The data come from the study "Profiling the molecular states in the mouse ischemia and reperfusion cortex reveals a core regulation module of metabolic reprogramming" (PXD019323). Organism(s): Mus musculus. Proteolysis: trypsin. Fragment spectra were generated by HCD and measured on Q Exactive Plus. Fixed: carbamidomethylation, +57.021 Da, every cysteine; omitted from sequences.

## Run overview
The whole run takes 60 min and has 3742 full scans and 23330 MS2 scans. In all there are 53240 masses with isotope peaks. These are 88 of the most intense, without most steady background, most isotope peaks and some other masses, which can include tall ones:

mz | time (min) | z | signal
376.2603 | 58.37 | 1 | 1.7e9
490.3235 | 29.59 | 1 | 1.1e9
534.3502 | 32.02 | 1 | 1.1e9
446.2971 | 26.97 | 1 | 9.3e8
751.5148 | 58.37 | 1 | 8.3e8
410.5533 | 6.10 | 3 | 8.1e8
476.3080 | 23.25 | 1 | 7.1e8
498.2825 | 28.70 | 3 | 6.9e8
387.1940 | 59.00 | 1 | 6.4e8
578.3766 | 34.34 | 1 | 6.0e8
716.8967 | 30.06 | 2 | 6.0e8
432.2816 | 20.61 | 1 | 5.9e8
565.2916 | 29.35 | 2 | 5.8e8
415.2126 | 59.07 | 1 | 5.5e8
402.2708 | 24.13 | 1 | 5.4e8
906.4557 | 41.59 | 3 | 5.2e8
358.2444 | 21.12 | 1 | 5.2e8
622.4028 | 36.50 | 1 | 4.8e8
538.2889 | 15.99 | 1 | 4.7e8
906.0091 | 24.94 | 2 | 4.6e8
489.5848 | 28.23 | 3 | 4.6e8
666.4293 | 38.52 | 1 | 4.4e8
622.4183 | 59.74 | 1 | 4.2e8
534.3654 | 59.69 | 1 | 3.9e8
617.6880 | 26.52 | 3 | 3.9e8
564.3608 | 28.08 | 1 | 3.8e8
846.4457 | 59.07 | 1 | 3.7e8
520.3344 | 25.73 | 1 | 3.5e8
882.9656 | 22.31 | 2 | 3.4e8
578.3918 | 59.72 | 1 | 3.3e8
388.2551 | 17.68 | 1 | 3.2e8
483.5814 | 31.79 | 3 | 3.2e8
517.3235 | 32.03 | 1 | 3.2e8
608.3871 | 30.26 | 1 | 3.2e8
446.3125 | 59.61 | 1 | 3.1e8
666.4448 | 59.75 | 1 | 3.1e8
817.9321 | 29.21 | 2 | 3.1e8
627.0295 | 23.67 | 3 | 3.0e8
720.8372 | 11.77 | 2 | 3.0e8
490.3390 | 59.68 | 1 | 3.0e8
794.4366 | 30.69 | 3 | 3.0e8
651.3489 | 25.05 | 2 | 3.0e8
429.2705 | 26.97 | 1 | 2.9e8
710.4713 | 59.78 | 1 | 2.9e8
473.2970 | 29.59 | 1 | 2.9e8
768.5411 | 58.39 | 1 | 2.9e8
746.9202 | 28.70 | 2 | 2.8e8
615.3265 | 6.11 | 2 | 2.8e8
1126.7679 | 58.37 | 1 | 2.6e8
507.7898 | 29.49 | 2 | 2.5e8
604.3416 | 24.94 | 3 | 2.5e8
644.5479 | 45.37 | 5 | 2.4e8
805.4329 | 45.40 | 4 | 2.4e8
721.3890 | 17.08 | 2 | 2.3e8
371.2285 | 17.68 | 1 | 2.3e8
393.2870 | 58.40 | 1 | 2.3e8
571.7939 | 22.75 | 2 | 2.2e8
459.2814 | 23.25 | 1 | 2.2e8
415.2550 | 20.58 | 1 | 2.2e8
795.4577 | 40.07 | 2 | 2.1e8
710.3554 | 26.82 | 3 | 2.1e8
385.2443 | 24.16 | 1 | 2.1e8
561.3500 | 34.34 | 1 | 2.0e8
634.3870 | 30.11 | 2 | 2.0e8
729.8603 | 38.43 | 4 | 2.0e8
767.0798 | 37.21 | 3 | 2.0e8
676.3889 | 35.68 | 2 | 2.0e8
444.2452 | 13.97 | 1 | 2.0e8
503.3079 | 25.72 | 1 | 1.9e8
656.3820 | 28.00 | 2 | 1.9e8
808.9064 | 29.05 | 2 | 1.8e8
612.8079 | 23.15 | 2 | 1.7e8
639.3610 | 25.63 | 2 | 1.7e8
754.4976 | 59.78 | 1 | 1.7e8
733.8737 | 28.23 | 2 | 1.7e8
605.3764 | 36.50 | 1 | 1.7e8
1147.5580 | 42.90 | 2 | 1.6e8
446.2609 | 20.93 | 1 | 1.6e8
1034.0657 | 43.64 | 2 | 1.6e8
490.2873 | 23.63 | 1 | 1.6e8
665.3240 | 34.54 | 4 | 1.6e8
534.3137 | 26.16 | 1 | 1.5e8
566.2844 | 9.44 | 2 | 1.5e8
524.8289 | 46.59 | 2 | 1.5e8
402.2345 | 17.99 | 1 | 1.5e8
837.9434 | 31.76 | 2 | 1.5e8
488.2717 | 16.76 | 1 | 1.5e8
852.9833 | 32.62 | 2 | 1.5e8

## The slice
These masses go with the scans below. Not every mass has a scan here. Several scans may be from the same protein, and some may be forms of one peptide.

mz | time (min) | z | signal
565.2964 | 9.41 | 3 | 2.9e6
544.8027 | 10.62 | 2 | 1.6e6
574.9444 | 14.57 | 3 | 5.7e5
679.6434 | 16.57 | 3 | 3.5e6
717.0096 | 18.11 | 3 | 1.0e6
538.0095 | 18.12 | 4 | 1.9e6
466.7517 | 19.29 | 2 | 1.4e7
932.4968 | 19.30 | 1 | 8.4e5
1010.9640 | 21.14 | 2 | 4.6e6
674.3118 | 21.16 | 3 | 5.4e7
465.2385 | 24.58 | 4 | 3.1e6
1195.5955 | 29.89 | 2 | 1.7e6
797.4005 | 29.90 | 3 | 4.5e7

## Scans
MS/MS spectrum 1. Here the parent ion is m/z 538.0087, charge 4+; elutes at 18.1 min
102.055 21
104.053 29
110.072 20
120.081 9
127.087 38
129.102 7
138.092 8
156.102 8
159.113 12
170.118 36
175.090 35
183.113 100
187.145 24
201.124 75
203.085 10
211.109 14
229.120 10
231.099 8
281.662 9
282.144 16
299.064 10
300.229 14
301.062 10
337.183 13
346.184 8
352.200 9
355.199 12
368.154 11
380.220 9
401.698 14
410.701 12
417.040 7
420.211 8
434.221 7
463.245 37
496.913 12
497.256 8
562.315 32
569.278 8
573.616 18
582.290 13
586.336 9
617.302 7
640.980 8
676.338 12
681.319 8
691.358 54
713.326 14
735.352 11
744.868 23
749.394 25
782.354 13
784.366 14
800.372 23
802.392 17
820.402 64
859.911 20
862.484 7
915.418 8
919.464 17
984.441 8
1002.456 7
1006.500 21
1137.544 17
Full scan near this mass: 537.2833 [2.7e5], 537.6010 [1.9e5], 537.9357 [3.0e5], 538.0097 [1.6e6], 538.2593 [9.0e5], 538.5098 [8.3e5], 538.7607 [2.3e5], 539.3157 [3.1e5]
Proposed peptides:
* EVAMTEHK[hydroxyisobutyryl]MSVEEVCRK: 0.90
Assigned peaks:
m/z 102.055: a1
m/z 104.053: immonium M
m/z 110.072: immonium H
m/z 129.102: y1-H2O
m/z 175.090: internal-AM-CO
m/z 201.124: a2
m/z 203.085: internal-AM
m/z 211.109: b2-H2O
m/z 229.120: b2
m/z 231.099: internal-TE
m/z 281.662: y4(2+)
m/z 282.144: b3-H2O
m/z 346.184: y5(2+)
m/z 352.200: internal-HK[hydroxyisobutyryl]
m/z 401.698: y6-H2O(2+)
m/z 410.701: y6(2+)
m/z 463.245: y3
m/z 496.913: y11(3+)
m/z 562.315: y4
m/z 569.278: y9(2+)
m/z 573.616: y13(3+)
m/z 582.290: internal-TEHK[hydroxyisobutyryl]
m/z 617.302: y14(3+)
m/z 640.980: y15(3+)
m/z 676.338: y10(2+)
m/z 691.358: y5
m/z 744.868: y11(2+)
m/z 800.372: y12-H2O(2+)
m/z 802.392: y6-H2O
m/z 820.402: y6
m/z 859.911: y13(2+)
m/z 919.464: y7
m/z 1006.500: y8
m/z 1137.544: y9

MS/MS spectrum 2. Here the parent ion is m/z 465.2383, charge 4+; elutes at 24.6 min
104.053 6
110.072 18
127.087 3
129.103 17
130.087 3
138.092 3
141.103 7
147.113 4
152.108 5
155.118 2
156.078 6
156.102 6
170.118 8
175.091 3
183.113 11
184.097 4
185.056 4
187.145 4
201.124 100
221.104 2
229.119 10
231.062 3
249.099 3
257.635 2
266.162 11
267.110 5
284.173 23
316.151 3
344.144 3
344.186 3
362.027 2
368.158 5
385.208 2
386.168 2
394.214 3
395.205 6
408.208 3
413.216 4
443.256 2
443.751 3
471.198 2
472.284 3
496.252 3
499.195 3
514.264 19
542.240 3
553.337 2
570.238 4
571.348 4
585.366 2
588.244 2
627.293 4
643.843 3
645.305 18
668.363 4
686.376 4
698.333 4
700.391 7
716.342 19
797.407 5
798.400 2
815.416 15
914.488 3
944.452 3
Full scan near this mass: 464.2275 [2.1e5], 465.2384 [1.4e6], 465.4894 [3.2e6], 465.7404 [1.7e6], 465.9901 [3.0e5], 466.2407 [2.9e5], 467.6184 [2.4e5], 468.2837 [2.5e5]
Proposed peptides:
* DLDDLK[hydroxyisobutyryl]KEVAMTEHK: 0.50
* DLDDLKK[hydroxyisobutyryl]EVAMTEHK: 0.35
The site of the modification is ambiguous.
Assigned peaks for the leading candidate:
m/z 104.053: immonium M
m/z 110.072: immonium H
m/z 129.103: y1-H2O
m/z 130.087: y1-NH3
m/z 147.113: y1
m/z 201.124: a2
m/z 229.119: b2
m/z 231.062: internal-DD
m/z 249.099: internal-EH-H2O
m/z 257.635: y4(2+)
m/z 266.162: y2-H2O
m/z 267.110: internal-EH
m/z 284.173: y2
m/z 316.151: a3
m/z 344.144: b3
m/z 368.158: internal-TEH
m/z 395.205: y3-H2O
m/z 408.208: y7(2+)
m/z 413.216: y3
m/z 496.252: y4-H2O
m/z 499.195: internal-MTEH
m/z 514.264: y4
m/z 571.348: internal-DLK[hydroxyisobutyryl]K
m/z 585.366: internal-LK[hydroxyisobutyryl]KE
m/z 627.293: y5-H2O
m/z 643.843: y10(2+)
m/z 645.305: y5
m/z 698.333: y6-H2O
m/z 700.391: y11(2+)
m/z 716.342: y6
m/z 797.407: y7-H2O
m/z 815.416: y7
m/z 914.488: b7
m/z 944.452: y8

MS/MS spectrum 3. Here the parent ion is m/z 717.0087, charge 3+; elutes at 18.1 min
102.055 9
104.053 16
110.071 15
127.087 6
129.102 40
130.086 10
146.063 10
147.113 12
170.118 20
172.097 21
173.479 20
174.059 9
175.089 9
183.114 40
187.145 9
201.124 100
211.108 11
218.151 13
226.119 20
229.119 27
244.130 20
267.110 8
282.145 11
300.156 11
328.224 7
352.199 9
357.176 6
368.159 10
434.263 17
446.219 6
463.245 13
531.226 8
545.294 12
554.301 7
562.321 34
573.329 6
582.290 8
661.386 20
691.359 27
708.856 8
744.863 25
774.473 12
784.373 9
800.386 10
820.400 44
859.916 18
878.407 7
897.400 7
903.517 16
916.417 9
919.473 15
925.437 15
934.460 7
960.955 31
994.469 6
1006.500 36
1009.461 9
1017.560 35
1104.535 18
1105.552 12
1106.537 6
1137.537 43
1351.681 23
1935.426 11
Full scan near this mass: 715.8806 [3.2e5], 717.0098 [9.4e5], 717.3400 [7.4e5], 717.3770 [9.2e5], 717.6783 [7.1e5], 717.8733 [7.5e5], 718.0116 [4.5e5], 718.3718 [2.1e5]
Same neutral mass as scan 1, at another charge and at about the same time. Shared peaks include scan 1's y4, y5, y6, y7, y8, y9, y11(2+) and y13(2+).
Proposed peptides:
* EVAMTEHK[hydroxyisobutyryl]MSVEEVCRK: 0.90
Assigned peaks:
m/z 102.055: a1
m/z 104.053: immonium M
m/z 110.071: immonium H
m/z 129.102: y1-H2O
m/z 130.086: y1-NH3
m/z 147.113: y1
m/z 201.124: a2
m/z 211.108: b2-H2O
m/z 229.119: b2
m/z 267.110: internal-EH
m/z 282.145: b3-H2O
m/z 300.156: b3
m/z 352.199: internal-HK[hydroxyisobutyryl]
m/z 368.159: internal-TEH
m/z 446.219: y3-NH3
m/z 463.245: y3
m/z 562.321: y4
m/z 582.290: internal-TEHK[hydroxyisobutyryl]
m/z 691.359: y5
m/z 744.863: y11(2+)
m/z 800.386: y12-H2O(2+)
m/z 820.400: y6
m/z 859.916: y13(2+)
m/z 919.473: y7
m/z 925.437: y14(2+)
m/z 960.955: y15(2+)
m/z 994.469: b8-H2O
m/z 1006.500: y8
m/z 1137.537: y9
m/z 1351.681: y10

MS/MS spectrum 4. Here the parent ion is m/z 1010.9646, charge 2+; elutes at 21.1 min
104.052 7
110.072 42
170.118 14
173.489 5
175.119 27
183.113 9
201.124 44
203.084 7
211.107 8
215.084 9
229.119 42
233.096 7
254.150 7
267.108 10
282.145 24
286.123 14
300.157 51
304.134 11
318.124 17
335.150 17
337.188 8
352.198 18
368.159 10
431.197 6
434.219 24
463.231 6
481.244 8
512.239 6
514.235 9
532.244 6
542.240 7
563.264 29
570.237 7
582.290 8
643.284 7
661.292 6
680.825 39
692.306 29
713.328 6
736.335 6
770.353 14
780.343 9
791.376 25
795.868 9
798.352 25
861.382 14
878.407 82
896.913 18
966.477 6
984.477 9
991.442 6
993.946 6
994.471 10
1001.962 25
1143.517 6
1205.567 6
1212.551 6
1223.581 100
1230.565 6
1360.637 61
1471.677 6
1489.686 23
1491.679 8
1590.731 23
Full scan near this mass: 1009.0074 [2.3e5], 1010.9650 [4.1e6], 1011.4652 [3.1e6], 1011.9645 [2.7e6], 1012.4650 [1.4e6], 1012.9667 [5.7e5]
Relative to scan 3, the neutral mass is about 128.09 Da lighter. The peaks in common include scan 3's b2 and b3. Shifted by that mass: scan 3's y3 to 335.150 (y2 here), y5 to 563.264 (y4 here), y6 to 692.306 (y5 here), y7 to 791.376 (y6 here), y8 to 878.407 (y7 here).
Proposed peptides:
* EVAMTEHK[hydroxyisobutyryl]MSVEEVCR: 0.90
Assigned peaks:
m/z 104.052: immonium M
m/z 110.072: immonium H
m/z 175.119: y1
m/z 201.124: a2
m/z 203.084: internal-AM
m/z 211.107: b2-H2O
m/z 215.084: internal-MT-H2O
m/z 229.119: b2
m/z 233.096: internal-MT
m/z 267.108: internal-EH
m/z 282.145: b3-H2O
m/z 286.123: internal-AMT-H2O
m/z 300.157: b3
m/z 304.134: internal-AMT
m/z 318.124: y2-NH3
m/z 335.150: y2
m/z 352.198: internal-HK[hydroxyisobutyryl]
m/z 368.159: internal-TEH
m/z 431.197: b4
m/z 434.219: y3
m/z 463.231: internal-EHK[hydroxyisobutyryl]-H2O
m/z 481.244: internal-EHK[hydroxyisobutyryl]
m/z 514.235: b5-H2O
m/z 532.244: b5
m/z 563.264: y4
m/z 582.290: internal-TEHK[hydroxyisobutyryl]
m/z 643.284: b6-H2O
m/z 661.292: b6
m/z 680.825: y10(2+)
m/z 692.306: y5
m/z 736.335: y11-H2O(2+)
m/z 770.353: a7
m/z 780.343: b7-H2O
m/z 791.376: y6
m/z 795.868: y12(2+)
m/z 798.352: b7
m/z 861.382: y13(2+)
m/z 878.407: y7
m/z 896.913: y14(2+)
m/z 991.442: y8-H2O
m/z 994.471: b8-H2O
m/z 1001.962: parent-H2O(2+)
m/z 1143.517: b9
m/z 1205.567: y9-H2O
m/z 1212.551: b10-H2O
m/z 1223.581: y9
m/z 1230.565: b10
m/z 1360.637: y10
m/z 1471.677: y11-H2O
m/z 1489.686: y11
m/z 1590.731: y12

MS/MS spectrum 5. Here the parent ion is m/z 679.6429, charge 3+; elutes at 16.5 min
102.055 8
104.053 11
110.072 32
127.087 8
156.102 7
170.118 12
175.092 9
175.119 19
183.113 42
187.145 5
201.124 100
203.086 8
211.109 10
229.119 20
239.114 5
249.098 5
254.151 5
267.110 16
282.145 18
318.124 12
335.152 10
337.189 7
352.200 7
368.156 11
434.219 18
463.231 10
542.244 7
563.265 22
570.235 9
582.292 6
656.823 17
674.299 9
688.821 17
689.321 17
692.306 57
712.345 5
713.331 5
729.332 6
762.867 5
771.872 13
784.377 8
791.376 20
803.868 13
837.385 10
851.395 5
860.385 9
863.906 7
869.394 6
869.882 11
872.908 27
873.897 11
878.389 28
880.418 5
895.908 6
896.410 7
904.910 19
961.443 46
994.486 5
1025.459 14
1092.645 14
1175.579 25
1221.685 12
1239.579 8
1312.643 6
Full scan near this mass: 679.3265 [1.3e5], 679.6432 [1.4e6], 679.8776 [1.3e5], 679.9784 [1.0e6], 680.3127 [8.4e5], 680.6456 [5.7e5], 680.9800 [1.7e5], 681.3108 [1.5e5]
Against scan 4, the neutral mass is about 15.99 Da heavier. The peaks in common include scan 4's b2, y1, y2, y3, y4, y5 and y6. Moved by the same mass, divided by the ion's charge: scan 4's y9 to 1239.579, y10(2+) to 688.821, y12(2+) to 803.868, y13(2+) to 869.394, y14(2+) to 904.910.
Proposed peptides:
* EVAMTEHK[hydroxyisobutyryl]M[Oxidation]SVEEVCR: 0.90
Assigned peaks:
m/z 102.055: a1
m/z 104.053: immonium M
m/z 110.072: immonium H
m/z 175.092: internal-AM-CO
m/z 175.119: y1
m/z 201.124: a2
m/z 203.086: internal-AM
m/z 211.109: b2-H2O
m/z 229.119: b2
m/z 239.114: internal-EH-CO
m/z 249.098: internal-EH-H2O
m/z 267.110: internal-EH
m/z 282.145: b3-H2O
m/z 318.124: y2-NH3
m/z 335.152: y2
m/z 352.200: internal-HK[hydroxyisobutyryl]
m/z 368.156: internal-TEH
m/z 434.219: y3
m/z 563.265: y4
m/z 582.292: internal-TEHK[hydroxyisobutyryl]
m/z 656.823: y10-CH4SO(2+)
m/z 674.299: y5-H2O
m/z 688.821: y10(2+)
m/z 689.321: y10(2+) M+1
m/z 692.306: y5
m/z 729.332: b12-NH3(2+)
m/z 771.872: y12-CH4SO(2+)
m/z 791.376: y6
m/z 803.868: y12(2+)
m/z 837.385: y13-CH4SO(2+)
m/z 860.385: y7-H2O
m/z 869.394: y13(2+)
m/z 872.908: y14-CH4SO(2+)
m/z 895.908: y14-H2O(2+)
m/z 896.410: y14-H2O(2+) M+1
m/z 904.910: y14(2+)
m/z 961.443: y8-CH4SO
m/z 994.486: b8-H2O
m/z 1025.459: y8
m/z 1175.579: y9-CH4SO
m/z 1239.579: y9
m/z 1312.643: y10-CH4SO

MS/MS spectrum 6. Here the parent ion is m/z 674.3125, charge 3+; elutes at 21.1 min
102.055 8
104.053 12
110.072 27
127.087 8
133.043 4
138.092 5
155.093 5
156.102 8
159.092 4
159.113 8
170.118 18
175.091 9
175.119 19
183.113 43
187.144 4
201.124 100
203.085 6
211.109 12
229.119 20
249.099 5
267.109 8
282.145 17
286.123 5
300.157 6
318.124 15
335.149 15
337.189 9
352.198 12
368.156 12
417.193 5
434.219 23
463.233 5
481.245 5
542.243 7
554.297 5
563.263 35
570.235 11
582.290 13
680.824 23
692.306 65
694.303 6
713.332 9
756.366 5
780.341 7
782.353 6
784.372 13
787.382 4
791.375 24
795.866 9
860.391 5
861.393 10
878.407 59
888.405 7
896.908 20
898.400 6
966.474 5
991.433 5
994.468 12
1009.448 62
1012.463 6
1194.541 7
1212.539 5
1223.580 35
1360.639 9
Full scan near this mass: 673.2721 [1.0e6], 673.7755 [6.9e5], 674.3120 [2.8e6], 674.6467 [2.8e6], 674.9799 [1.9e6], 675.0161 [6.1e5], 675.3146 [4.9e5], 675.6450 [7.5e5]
Same neutral mass as scan 4, at another charge and at about the same time. Recurring here: scan 4's y6, y7, y9, y10, y10(2+), y12(2+), y13(2+) and y14(2+).
Proposed peptides:
* EVAMTEHK[hydroxyisobutyryl]MSVEEVCR: 0.90
Assigned peaks:
m/z 102.055: a1
m/z 104.053: immonium M
m/z 110.072: immonium H
m/z 133.043: immonium C(cam)
m/z 175.091: internal-AM-CO
m/z 175.119: y1
m/z 201.124: a2
m/z 203.085: internal-AM
m/z 211.109: b2-H2O
m/z 229.119: b2
m/z 249.099: internal-EH-H2O
m/z 267.109: internal-EH
m/z 282.145: b3-H2O
m/z 300.157: b3
m/z 318.124: y2-NH3
m/z 335.149: y2
m/z 352.198: internal-HK[hydroxyisobutyryl]
m/z 368.156: internal-TEH
m/z 417.193: y3-NH3
m/z 434.219: y3
m/z 463.233: internal-EHK[hydroxyisobutyryl]-H2O
m/z 481.245: internal-EHK[hydroxyisobutyryl]
m/z 563.263: y4
m/z 582.290: internal-TEHK[hydroxyisobutyryl]
m/z 680.824: y10(2+)
m/z 692.306: y5
m/z 780.341: b7-H2O
m/z 791.375: y6
m/z 795.866: y12(2+)
m/z 860.391: y7-H2O
m/z 861.393: y13(2+)
m/z 878.407: y7
m/z 896.908: y14(2+)
m/z 991.433: y8-H2O
m/z 994.468: b8-H2O
m/z 1009.448: y8
m/z 1212.539: b10-H2O
m/z 1223.580: y9
m/z 1360.639: y10

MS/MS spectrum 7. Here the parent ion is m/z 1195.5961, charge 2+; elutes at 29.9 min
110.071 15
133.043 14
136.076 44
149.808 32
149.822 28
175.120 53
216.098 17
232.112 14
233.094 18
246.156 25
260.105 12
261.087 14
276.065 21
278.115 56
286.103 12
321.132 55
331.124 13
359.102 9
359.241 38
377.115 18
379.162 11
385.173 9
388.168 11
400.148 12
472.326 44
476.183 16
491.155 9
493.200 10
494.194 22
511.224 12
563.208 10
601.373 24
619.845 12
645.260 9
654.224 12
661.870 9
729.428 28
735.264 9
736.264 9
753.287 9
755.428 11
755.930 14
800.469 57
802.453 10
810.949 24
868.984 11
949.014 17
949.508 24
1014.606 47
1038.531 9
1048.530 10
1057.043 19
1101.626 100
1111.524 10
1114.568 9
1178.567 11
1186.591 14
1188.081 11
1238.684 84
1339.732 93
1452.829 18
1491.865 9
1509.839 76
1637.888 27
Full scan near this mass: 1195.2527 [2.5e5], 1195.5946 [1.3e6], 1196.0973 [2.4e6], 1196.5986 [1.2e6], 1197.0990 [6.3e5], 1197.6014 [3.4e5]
Proposed peptides:
* YNTDCVQGLTHSK[hydroxyisobutyryl]AQEILAR: 0.90
Assigned peaks:
m/z 110.071: immonium H
m/z 133.043: immonium C(cam)
m/z 136.076: immonium Y
m/z 175.120: y1
m/z 216.098: internal-NT
m/z 246.156: y2
m/z 260.105: b2-H2O
m/z 261.087: b2-NH3
m/z 276.065: internal-DC
m/z 278.115: b2
m/z 331.124: internal-NTD
m/z 359.102: internal-TDC-H2O
m/z 359.241: y3
m/z 377.115: internal-TDC
m/z 379.162: b3
m/z 388.168: internal-CVQ
m/z 472.326: y4
m/z 476.183: b4-H2O
m/z 491.155: internal-NTDC
m/z 494.194: b4
m/z 601.373: y5
m/z 619.845: y10(2+)
m/z 654.224: b5
m/z 661.870: y11-NH3(2+)
m/z 729.428: y6
m/z 735.264: b6-H2O
m/z 736.264: b6-NH3
m/z 753.287: b6
m/z 755.428: y13(2+)
m/z 755.930: y13(2+) M+1
m/z 800.469: y7
m/z 810.949: y14-NH3(2+)
m/z 868.984: y15(2+)
m/z 949.014: y16(2+)
m/z 949.508: y16(2+) M+1
m/z 1014.606: y8
m/z 1048.530: y18-NH3(2+)
m/z 1057.043: y18(2+)
m/z 1101.626: y9
m/z 1186.591: parent-H2O(2+)
m/z 1238.684: y10
m/z 1339.732: y11
m/z 1452.829: y12
m/z 1509.839: y13
m/z 1637.888: y14

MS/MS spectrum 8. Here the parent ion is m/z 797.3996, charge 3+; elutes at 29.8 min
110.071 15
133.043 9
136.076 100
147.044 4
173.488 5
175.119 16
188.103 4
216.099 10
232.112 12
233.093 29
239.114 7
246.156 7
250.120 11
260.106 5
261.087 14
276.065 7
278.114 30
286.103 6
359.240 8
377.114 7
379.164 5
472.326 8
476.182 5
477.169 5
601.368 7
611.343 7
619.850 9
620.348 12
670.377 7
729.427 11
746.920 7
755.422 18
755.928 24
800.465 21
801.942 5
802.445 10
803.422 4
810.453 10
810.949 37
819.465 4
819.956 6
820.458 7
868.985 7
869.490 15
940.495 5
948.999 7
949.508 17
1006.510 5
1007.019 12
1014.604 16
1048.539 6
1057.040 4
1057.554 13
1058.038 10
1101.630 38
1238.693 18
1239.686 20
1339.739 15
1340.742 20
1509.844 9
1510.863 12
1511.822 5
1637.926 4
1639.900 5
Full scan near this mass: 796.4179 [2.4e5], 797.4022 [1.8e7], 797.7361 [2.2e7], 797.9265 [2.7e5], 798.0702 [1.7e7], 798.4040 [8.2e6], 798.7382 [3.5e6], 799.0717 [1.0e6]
Same neutral mass as scan 7, at another charge and at about the same time. The peaks in common include that scan's y10, y10(2+), y11, y13, y13(2+), y15(2+), y16(2+) and y18(2+).
Proposed peptides:
* YNTDCVQGLTHSK[hydroxyisobutyryl]AQEILAR: 0.90
Assigned peaks:
m/z 110.071: immonium H
m/z 133.043: immonium C(cam)
m/z 136.076: immonium Y
m/z 175.119: y1
m/z 188.103: internal-NT-CO
m/z 216.099: internal-NT
m/z 239.114: internal-TH
m/z 246.156: y2
m/z 250.120: a2
m/z 260.106: b2-H2O
m/z 261.087: b2-NH3
m/z 276.065: internal-DC
m/z 278.114: b2
m/z 359.240: y3
m/z 377.114: internal-TDC
m/z 379.164: b3
m/z 472.326: y4
m/z 476.182: b4-H2O
m/z 477.169: b4-NH3
m/z 601.368: y5
m/z 611.343: y10-NH3(2+)
m/z 619.850: y10(2+)
m/z 620.348: y10(2+) M+1
m/z 670.377: y11(2+)
m/z 729.427: y6
m/z 746.920: y13-NH3(2+)
m/z 755.422: y13(2+)
m/z 755.928: y13(2+) M+1
m/z 800.465: y7
m/z 810.453: y14-H2O(2+)
m/z 810.949: y14-NH3(2+)
m/z 819.465: y14(2+)
m/z 868.985: y15(2+)
m/z 940.495: y16-NH3(2+)
m/z 948.999: y16(2+)
m/z 1006.510: y17(2+)
m/z 1007.019: y17(2+) M+1
m/z 1014.604: y8
m/z 1048.539: y18-NH3(2+)
m/z 1057.040: y18(2+)
m/z 1101.630: y9
m/z 1238.693: y10
m/z 1239.686: y10 M+1
m/z 1339.739: y11
m/z 1340.742: y11 M+1
m/z 1509.844: y13
m/z 1637.926: y14

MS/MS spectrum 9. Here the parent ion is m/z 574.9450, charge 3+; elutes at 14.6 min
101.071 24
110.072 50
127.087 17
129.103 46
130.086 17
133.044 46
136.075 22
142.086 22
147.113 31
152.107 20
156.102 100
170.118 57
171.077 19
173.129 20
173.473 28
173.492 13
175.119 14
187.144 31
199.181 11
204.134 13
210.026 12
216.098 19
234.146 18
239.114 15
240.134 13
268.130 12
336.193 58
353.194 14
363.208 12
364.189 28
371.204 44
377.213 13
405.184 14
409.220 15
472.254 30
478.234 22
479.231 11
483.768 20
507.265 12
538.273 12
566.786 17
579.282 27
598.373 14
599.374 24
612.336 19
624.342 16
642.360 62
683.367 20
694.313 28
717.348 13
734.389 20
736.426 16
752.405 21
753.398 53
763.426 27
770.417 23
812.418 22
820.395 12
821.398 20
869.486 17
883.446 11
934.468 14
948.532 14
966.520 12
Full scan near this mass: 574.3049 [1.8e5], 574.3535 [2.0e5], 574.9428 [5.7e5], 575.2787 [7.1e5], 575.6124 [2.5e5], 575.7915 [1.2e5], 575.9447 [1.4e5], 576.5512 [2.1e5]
Proposed peptides:
* K[Lactyl]YNTDCVQGLTHSK: 0.75
Assigned peaks:
m/z 101.071: immonium Q
m/z 110.072: immonium H
m/z 129.103: y1-H2O
m/z 130.086: y1-NH3
m/z 133.044: immonium C(cam)
m/z 136.075: immonium Y
m/z 147.113: y1
m/z 173.129: a1
m/z 234.146: y2
m/z 336.193: a2
m/z 353.194: y3-H2O
m/z 364.189: b2
m/z 371.204: y3
m/z 409.220: internal-GLTH
m/z 472.254: y4
m/z 478.234: b3
m/z 579.282: b4
m/z 624.342: y6-H2O
m/z 642.360: y6
m/z 694.313: b5
m/z 752.405: y7-H2O
m/z 753.398: y7-NH3
m/z 770.417: y7
m/z 869.486: y8

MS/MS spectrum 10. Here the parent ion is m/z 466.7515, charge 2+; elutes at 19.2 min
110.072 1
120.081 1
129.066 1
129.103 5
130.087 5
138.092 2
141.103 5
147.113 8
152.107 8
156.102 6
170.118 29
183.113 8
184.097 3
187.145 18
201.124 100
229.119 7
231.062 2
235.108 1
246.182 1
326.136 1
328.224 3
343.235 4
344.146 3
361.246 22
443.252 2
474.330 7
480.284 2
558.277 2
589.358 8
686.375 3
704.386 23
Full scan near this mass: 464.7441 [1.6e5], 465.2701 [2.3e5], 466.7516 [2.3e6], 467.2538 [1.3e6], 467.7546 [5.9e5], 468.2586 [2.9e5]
Proposed peptides:
* DLDDLK[hydroxyisobutyryl]K: 0.90
Assigned peaks:
m/z 129.103: y1-H2O
m/z 130.087: y1-NH3
m/z 147.113: y1
m/z 201.124: a2
m/z 229.119: b2
m/z 231.062: internal-DD
m/z 326.136: b3-H2O
m/z 328.224: internal-LK[hydroxyisobutyryl]
m/z 343.235: y2-H2O
m/z 344.146: b3
m/z 361.246: y2
m/z 443.252: internal-DLK[hydroxyisobutyryl]
m/z 474.330: y3
m/z 558.277: internal-DDLK[hydroxyisobutyryl]
m/z 589.358: y4
m/z 686.375: y5-H2O
m/z 704.386: y5

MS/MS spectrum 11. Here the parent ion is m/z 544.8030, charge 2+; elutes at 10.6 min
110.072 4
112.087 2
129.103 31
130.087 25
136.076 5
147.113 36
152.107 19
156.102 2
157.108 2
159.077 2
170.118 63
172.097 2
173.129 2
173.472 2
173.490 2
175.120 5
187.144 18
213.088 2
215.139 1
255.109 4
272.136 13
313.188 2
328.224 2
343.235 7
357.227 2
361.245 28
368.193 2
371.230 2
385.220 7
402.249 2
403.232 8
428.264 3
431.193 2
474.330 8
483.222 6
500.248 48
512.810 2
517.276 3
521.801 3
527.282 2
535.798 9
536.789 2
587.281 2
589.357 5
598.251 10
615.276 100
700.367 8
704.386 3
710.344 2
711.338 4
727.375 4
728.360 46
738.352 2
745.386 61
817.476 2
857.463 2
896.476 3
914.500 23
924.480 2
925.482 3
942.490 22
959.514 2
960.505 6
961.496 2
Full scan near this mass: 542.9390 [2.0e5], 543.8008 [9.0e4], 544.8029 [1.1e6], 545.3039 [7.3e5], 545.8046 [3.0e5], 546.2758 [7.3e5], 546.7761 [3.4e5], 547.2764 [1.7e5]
Against scan 10, the neutral mass is about 156.10 Da heavier. Recurring here: scan 10's y1, y2, y3, y4 and y5. Moved by the same mass: scan 10's b2 to 385.220 (b3 here), b3 to 500.248 (b4 here).
Proposed peptides:
* RDLDDLK[hydroxyisobutyryl]K: 0.90
Assigned peaks:
m/z 112.087: immonium R-NH3
m/z 129.103: y1-H2O
m/z 130.087: y1-NH3
m/z 147.113: y1
m/z 255.109: b2-NH3
m/z 272.136: b2
m/z 328.224: internal-LK[hydroxyisobutyryl]
m/z 343.235: y2-H2O
m/z 357.227: a3
m/z 361.245: y2
m/z 368.193: b3-NH3
m/z 385.220: b3
m/z 474.330: y3
m/z 483.222: b4-NH3
m/z 500.248: b4
m/z 535.798: parent-H2O(2+)
m/z 587.281: a5
m/z 589.357: y4
m/z 598.251: b5-NH3
m/z 615.276: b5
m/z 700.367: a6
m/z 704.386: y5
m/z 710.344: b6-H2O
m/z 711.338: b6-NH3
m/z 728.360: b6
m/z 817.476: y6
m/z 914.500: a7
m/z 924.480: b7-H2O
m/z 942.490: b7

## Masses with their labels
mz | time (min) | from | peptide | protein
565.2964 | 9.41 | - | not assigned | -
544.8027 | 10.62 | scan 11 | RDLDDLK[hydroxyisobutyryl]K | Atp1a3
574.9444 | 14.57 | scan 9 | K[Lactyl]YNTDCVQGLTHSK (uncertain) | Atp1a3, if the peptide is right
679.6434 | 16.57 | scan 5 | EVAMTEHK[hydroxyisobutyryl]M[Oxidation]SVEEVCR | Atp1a3
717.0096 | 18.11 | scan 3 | EVAMTEHK[hydroxyisobutyryl]MSVEEVCRK | Atp1a3
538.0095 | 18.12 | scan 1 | EVAMTEHK[hydroxyisobutyryl]MSVEEVCRK | Atp1a3
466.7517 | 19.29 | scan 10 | DLDDLK[hydroxyisobutyryl]K | Atp1a3 (or a close relative)
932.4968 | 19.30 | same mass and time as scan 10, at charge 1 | DLDDLK[hydroxyisobutyryl]K | Atp1a3 (or a close relative)
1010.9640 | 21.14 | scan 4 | EVAMTEHK[hydroxyisobutyryl]MSVEEVCR | Atp1a3
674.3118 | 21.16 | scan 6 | EVAMTEHK[hydroxyisobutyryl]MSVEEVCR | Atp1a3
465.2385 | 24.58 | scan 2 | DLDDLK[hydroxyisobutyryl]KEVAMTEHK (site uncertain) | Atp1a3
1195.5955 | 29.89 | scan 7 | YNTDCVQGLTHSK[hydroxyisobutyryl]AQEILAR | Atp1a3
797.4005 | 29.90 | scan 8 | YNTDCVQGLTHSK[hydroxyisobutyryl]AQEILAR | Atp1a3

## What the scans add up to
- Scans 1, 2, 3, 4, 5, 6, 7, 8, 10 and 11: 6 peptides of Sodium/potassium-transporting ATPase subunit alpha-3 (Atp1a3, Q6PIC6). These scans cover residues 20-64 of its 1013 residues. 1 of the peptides could also come from a close relative. Scan 9 may belong here too.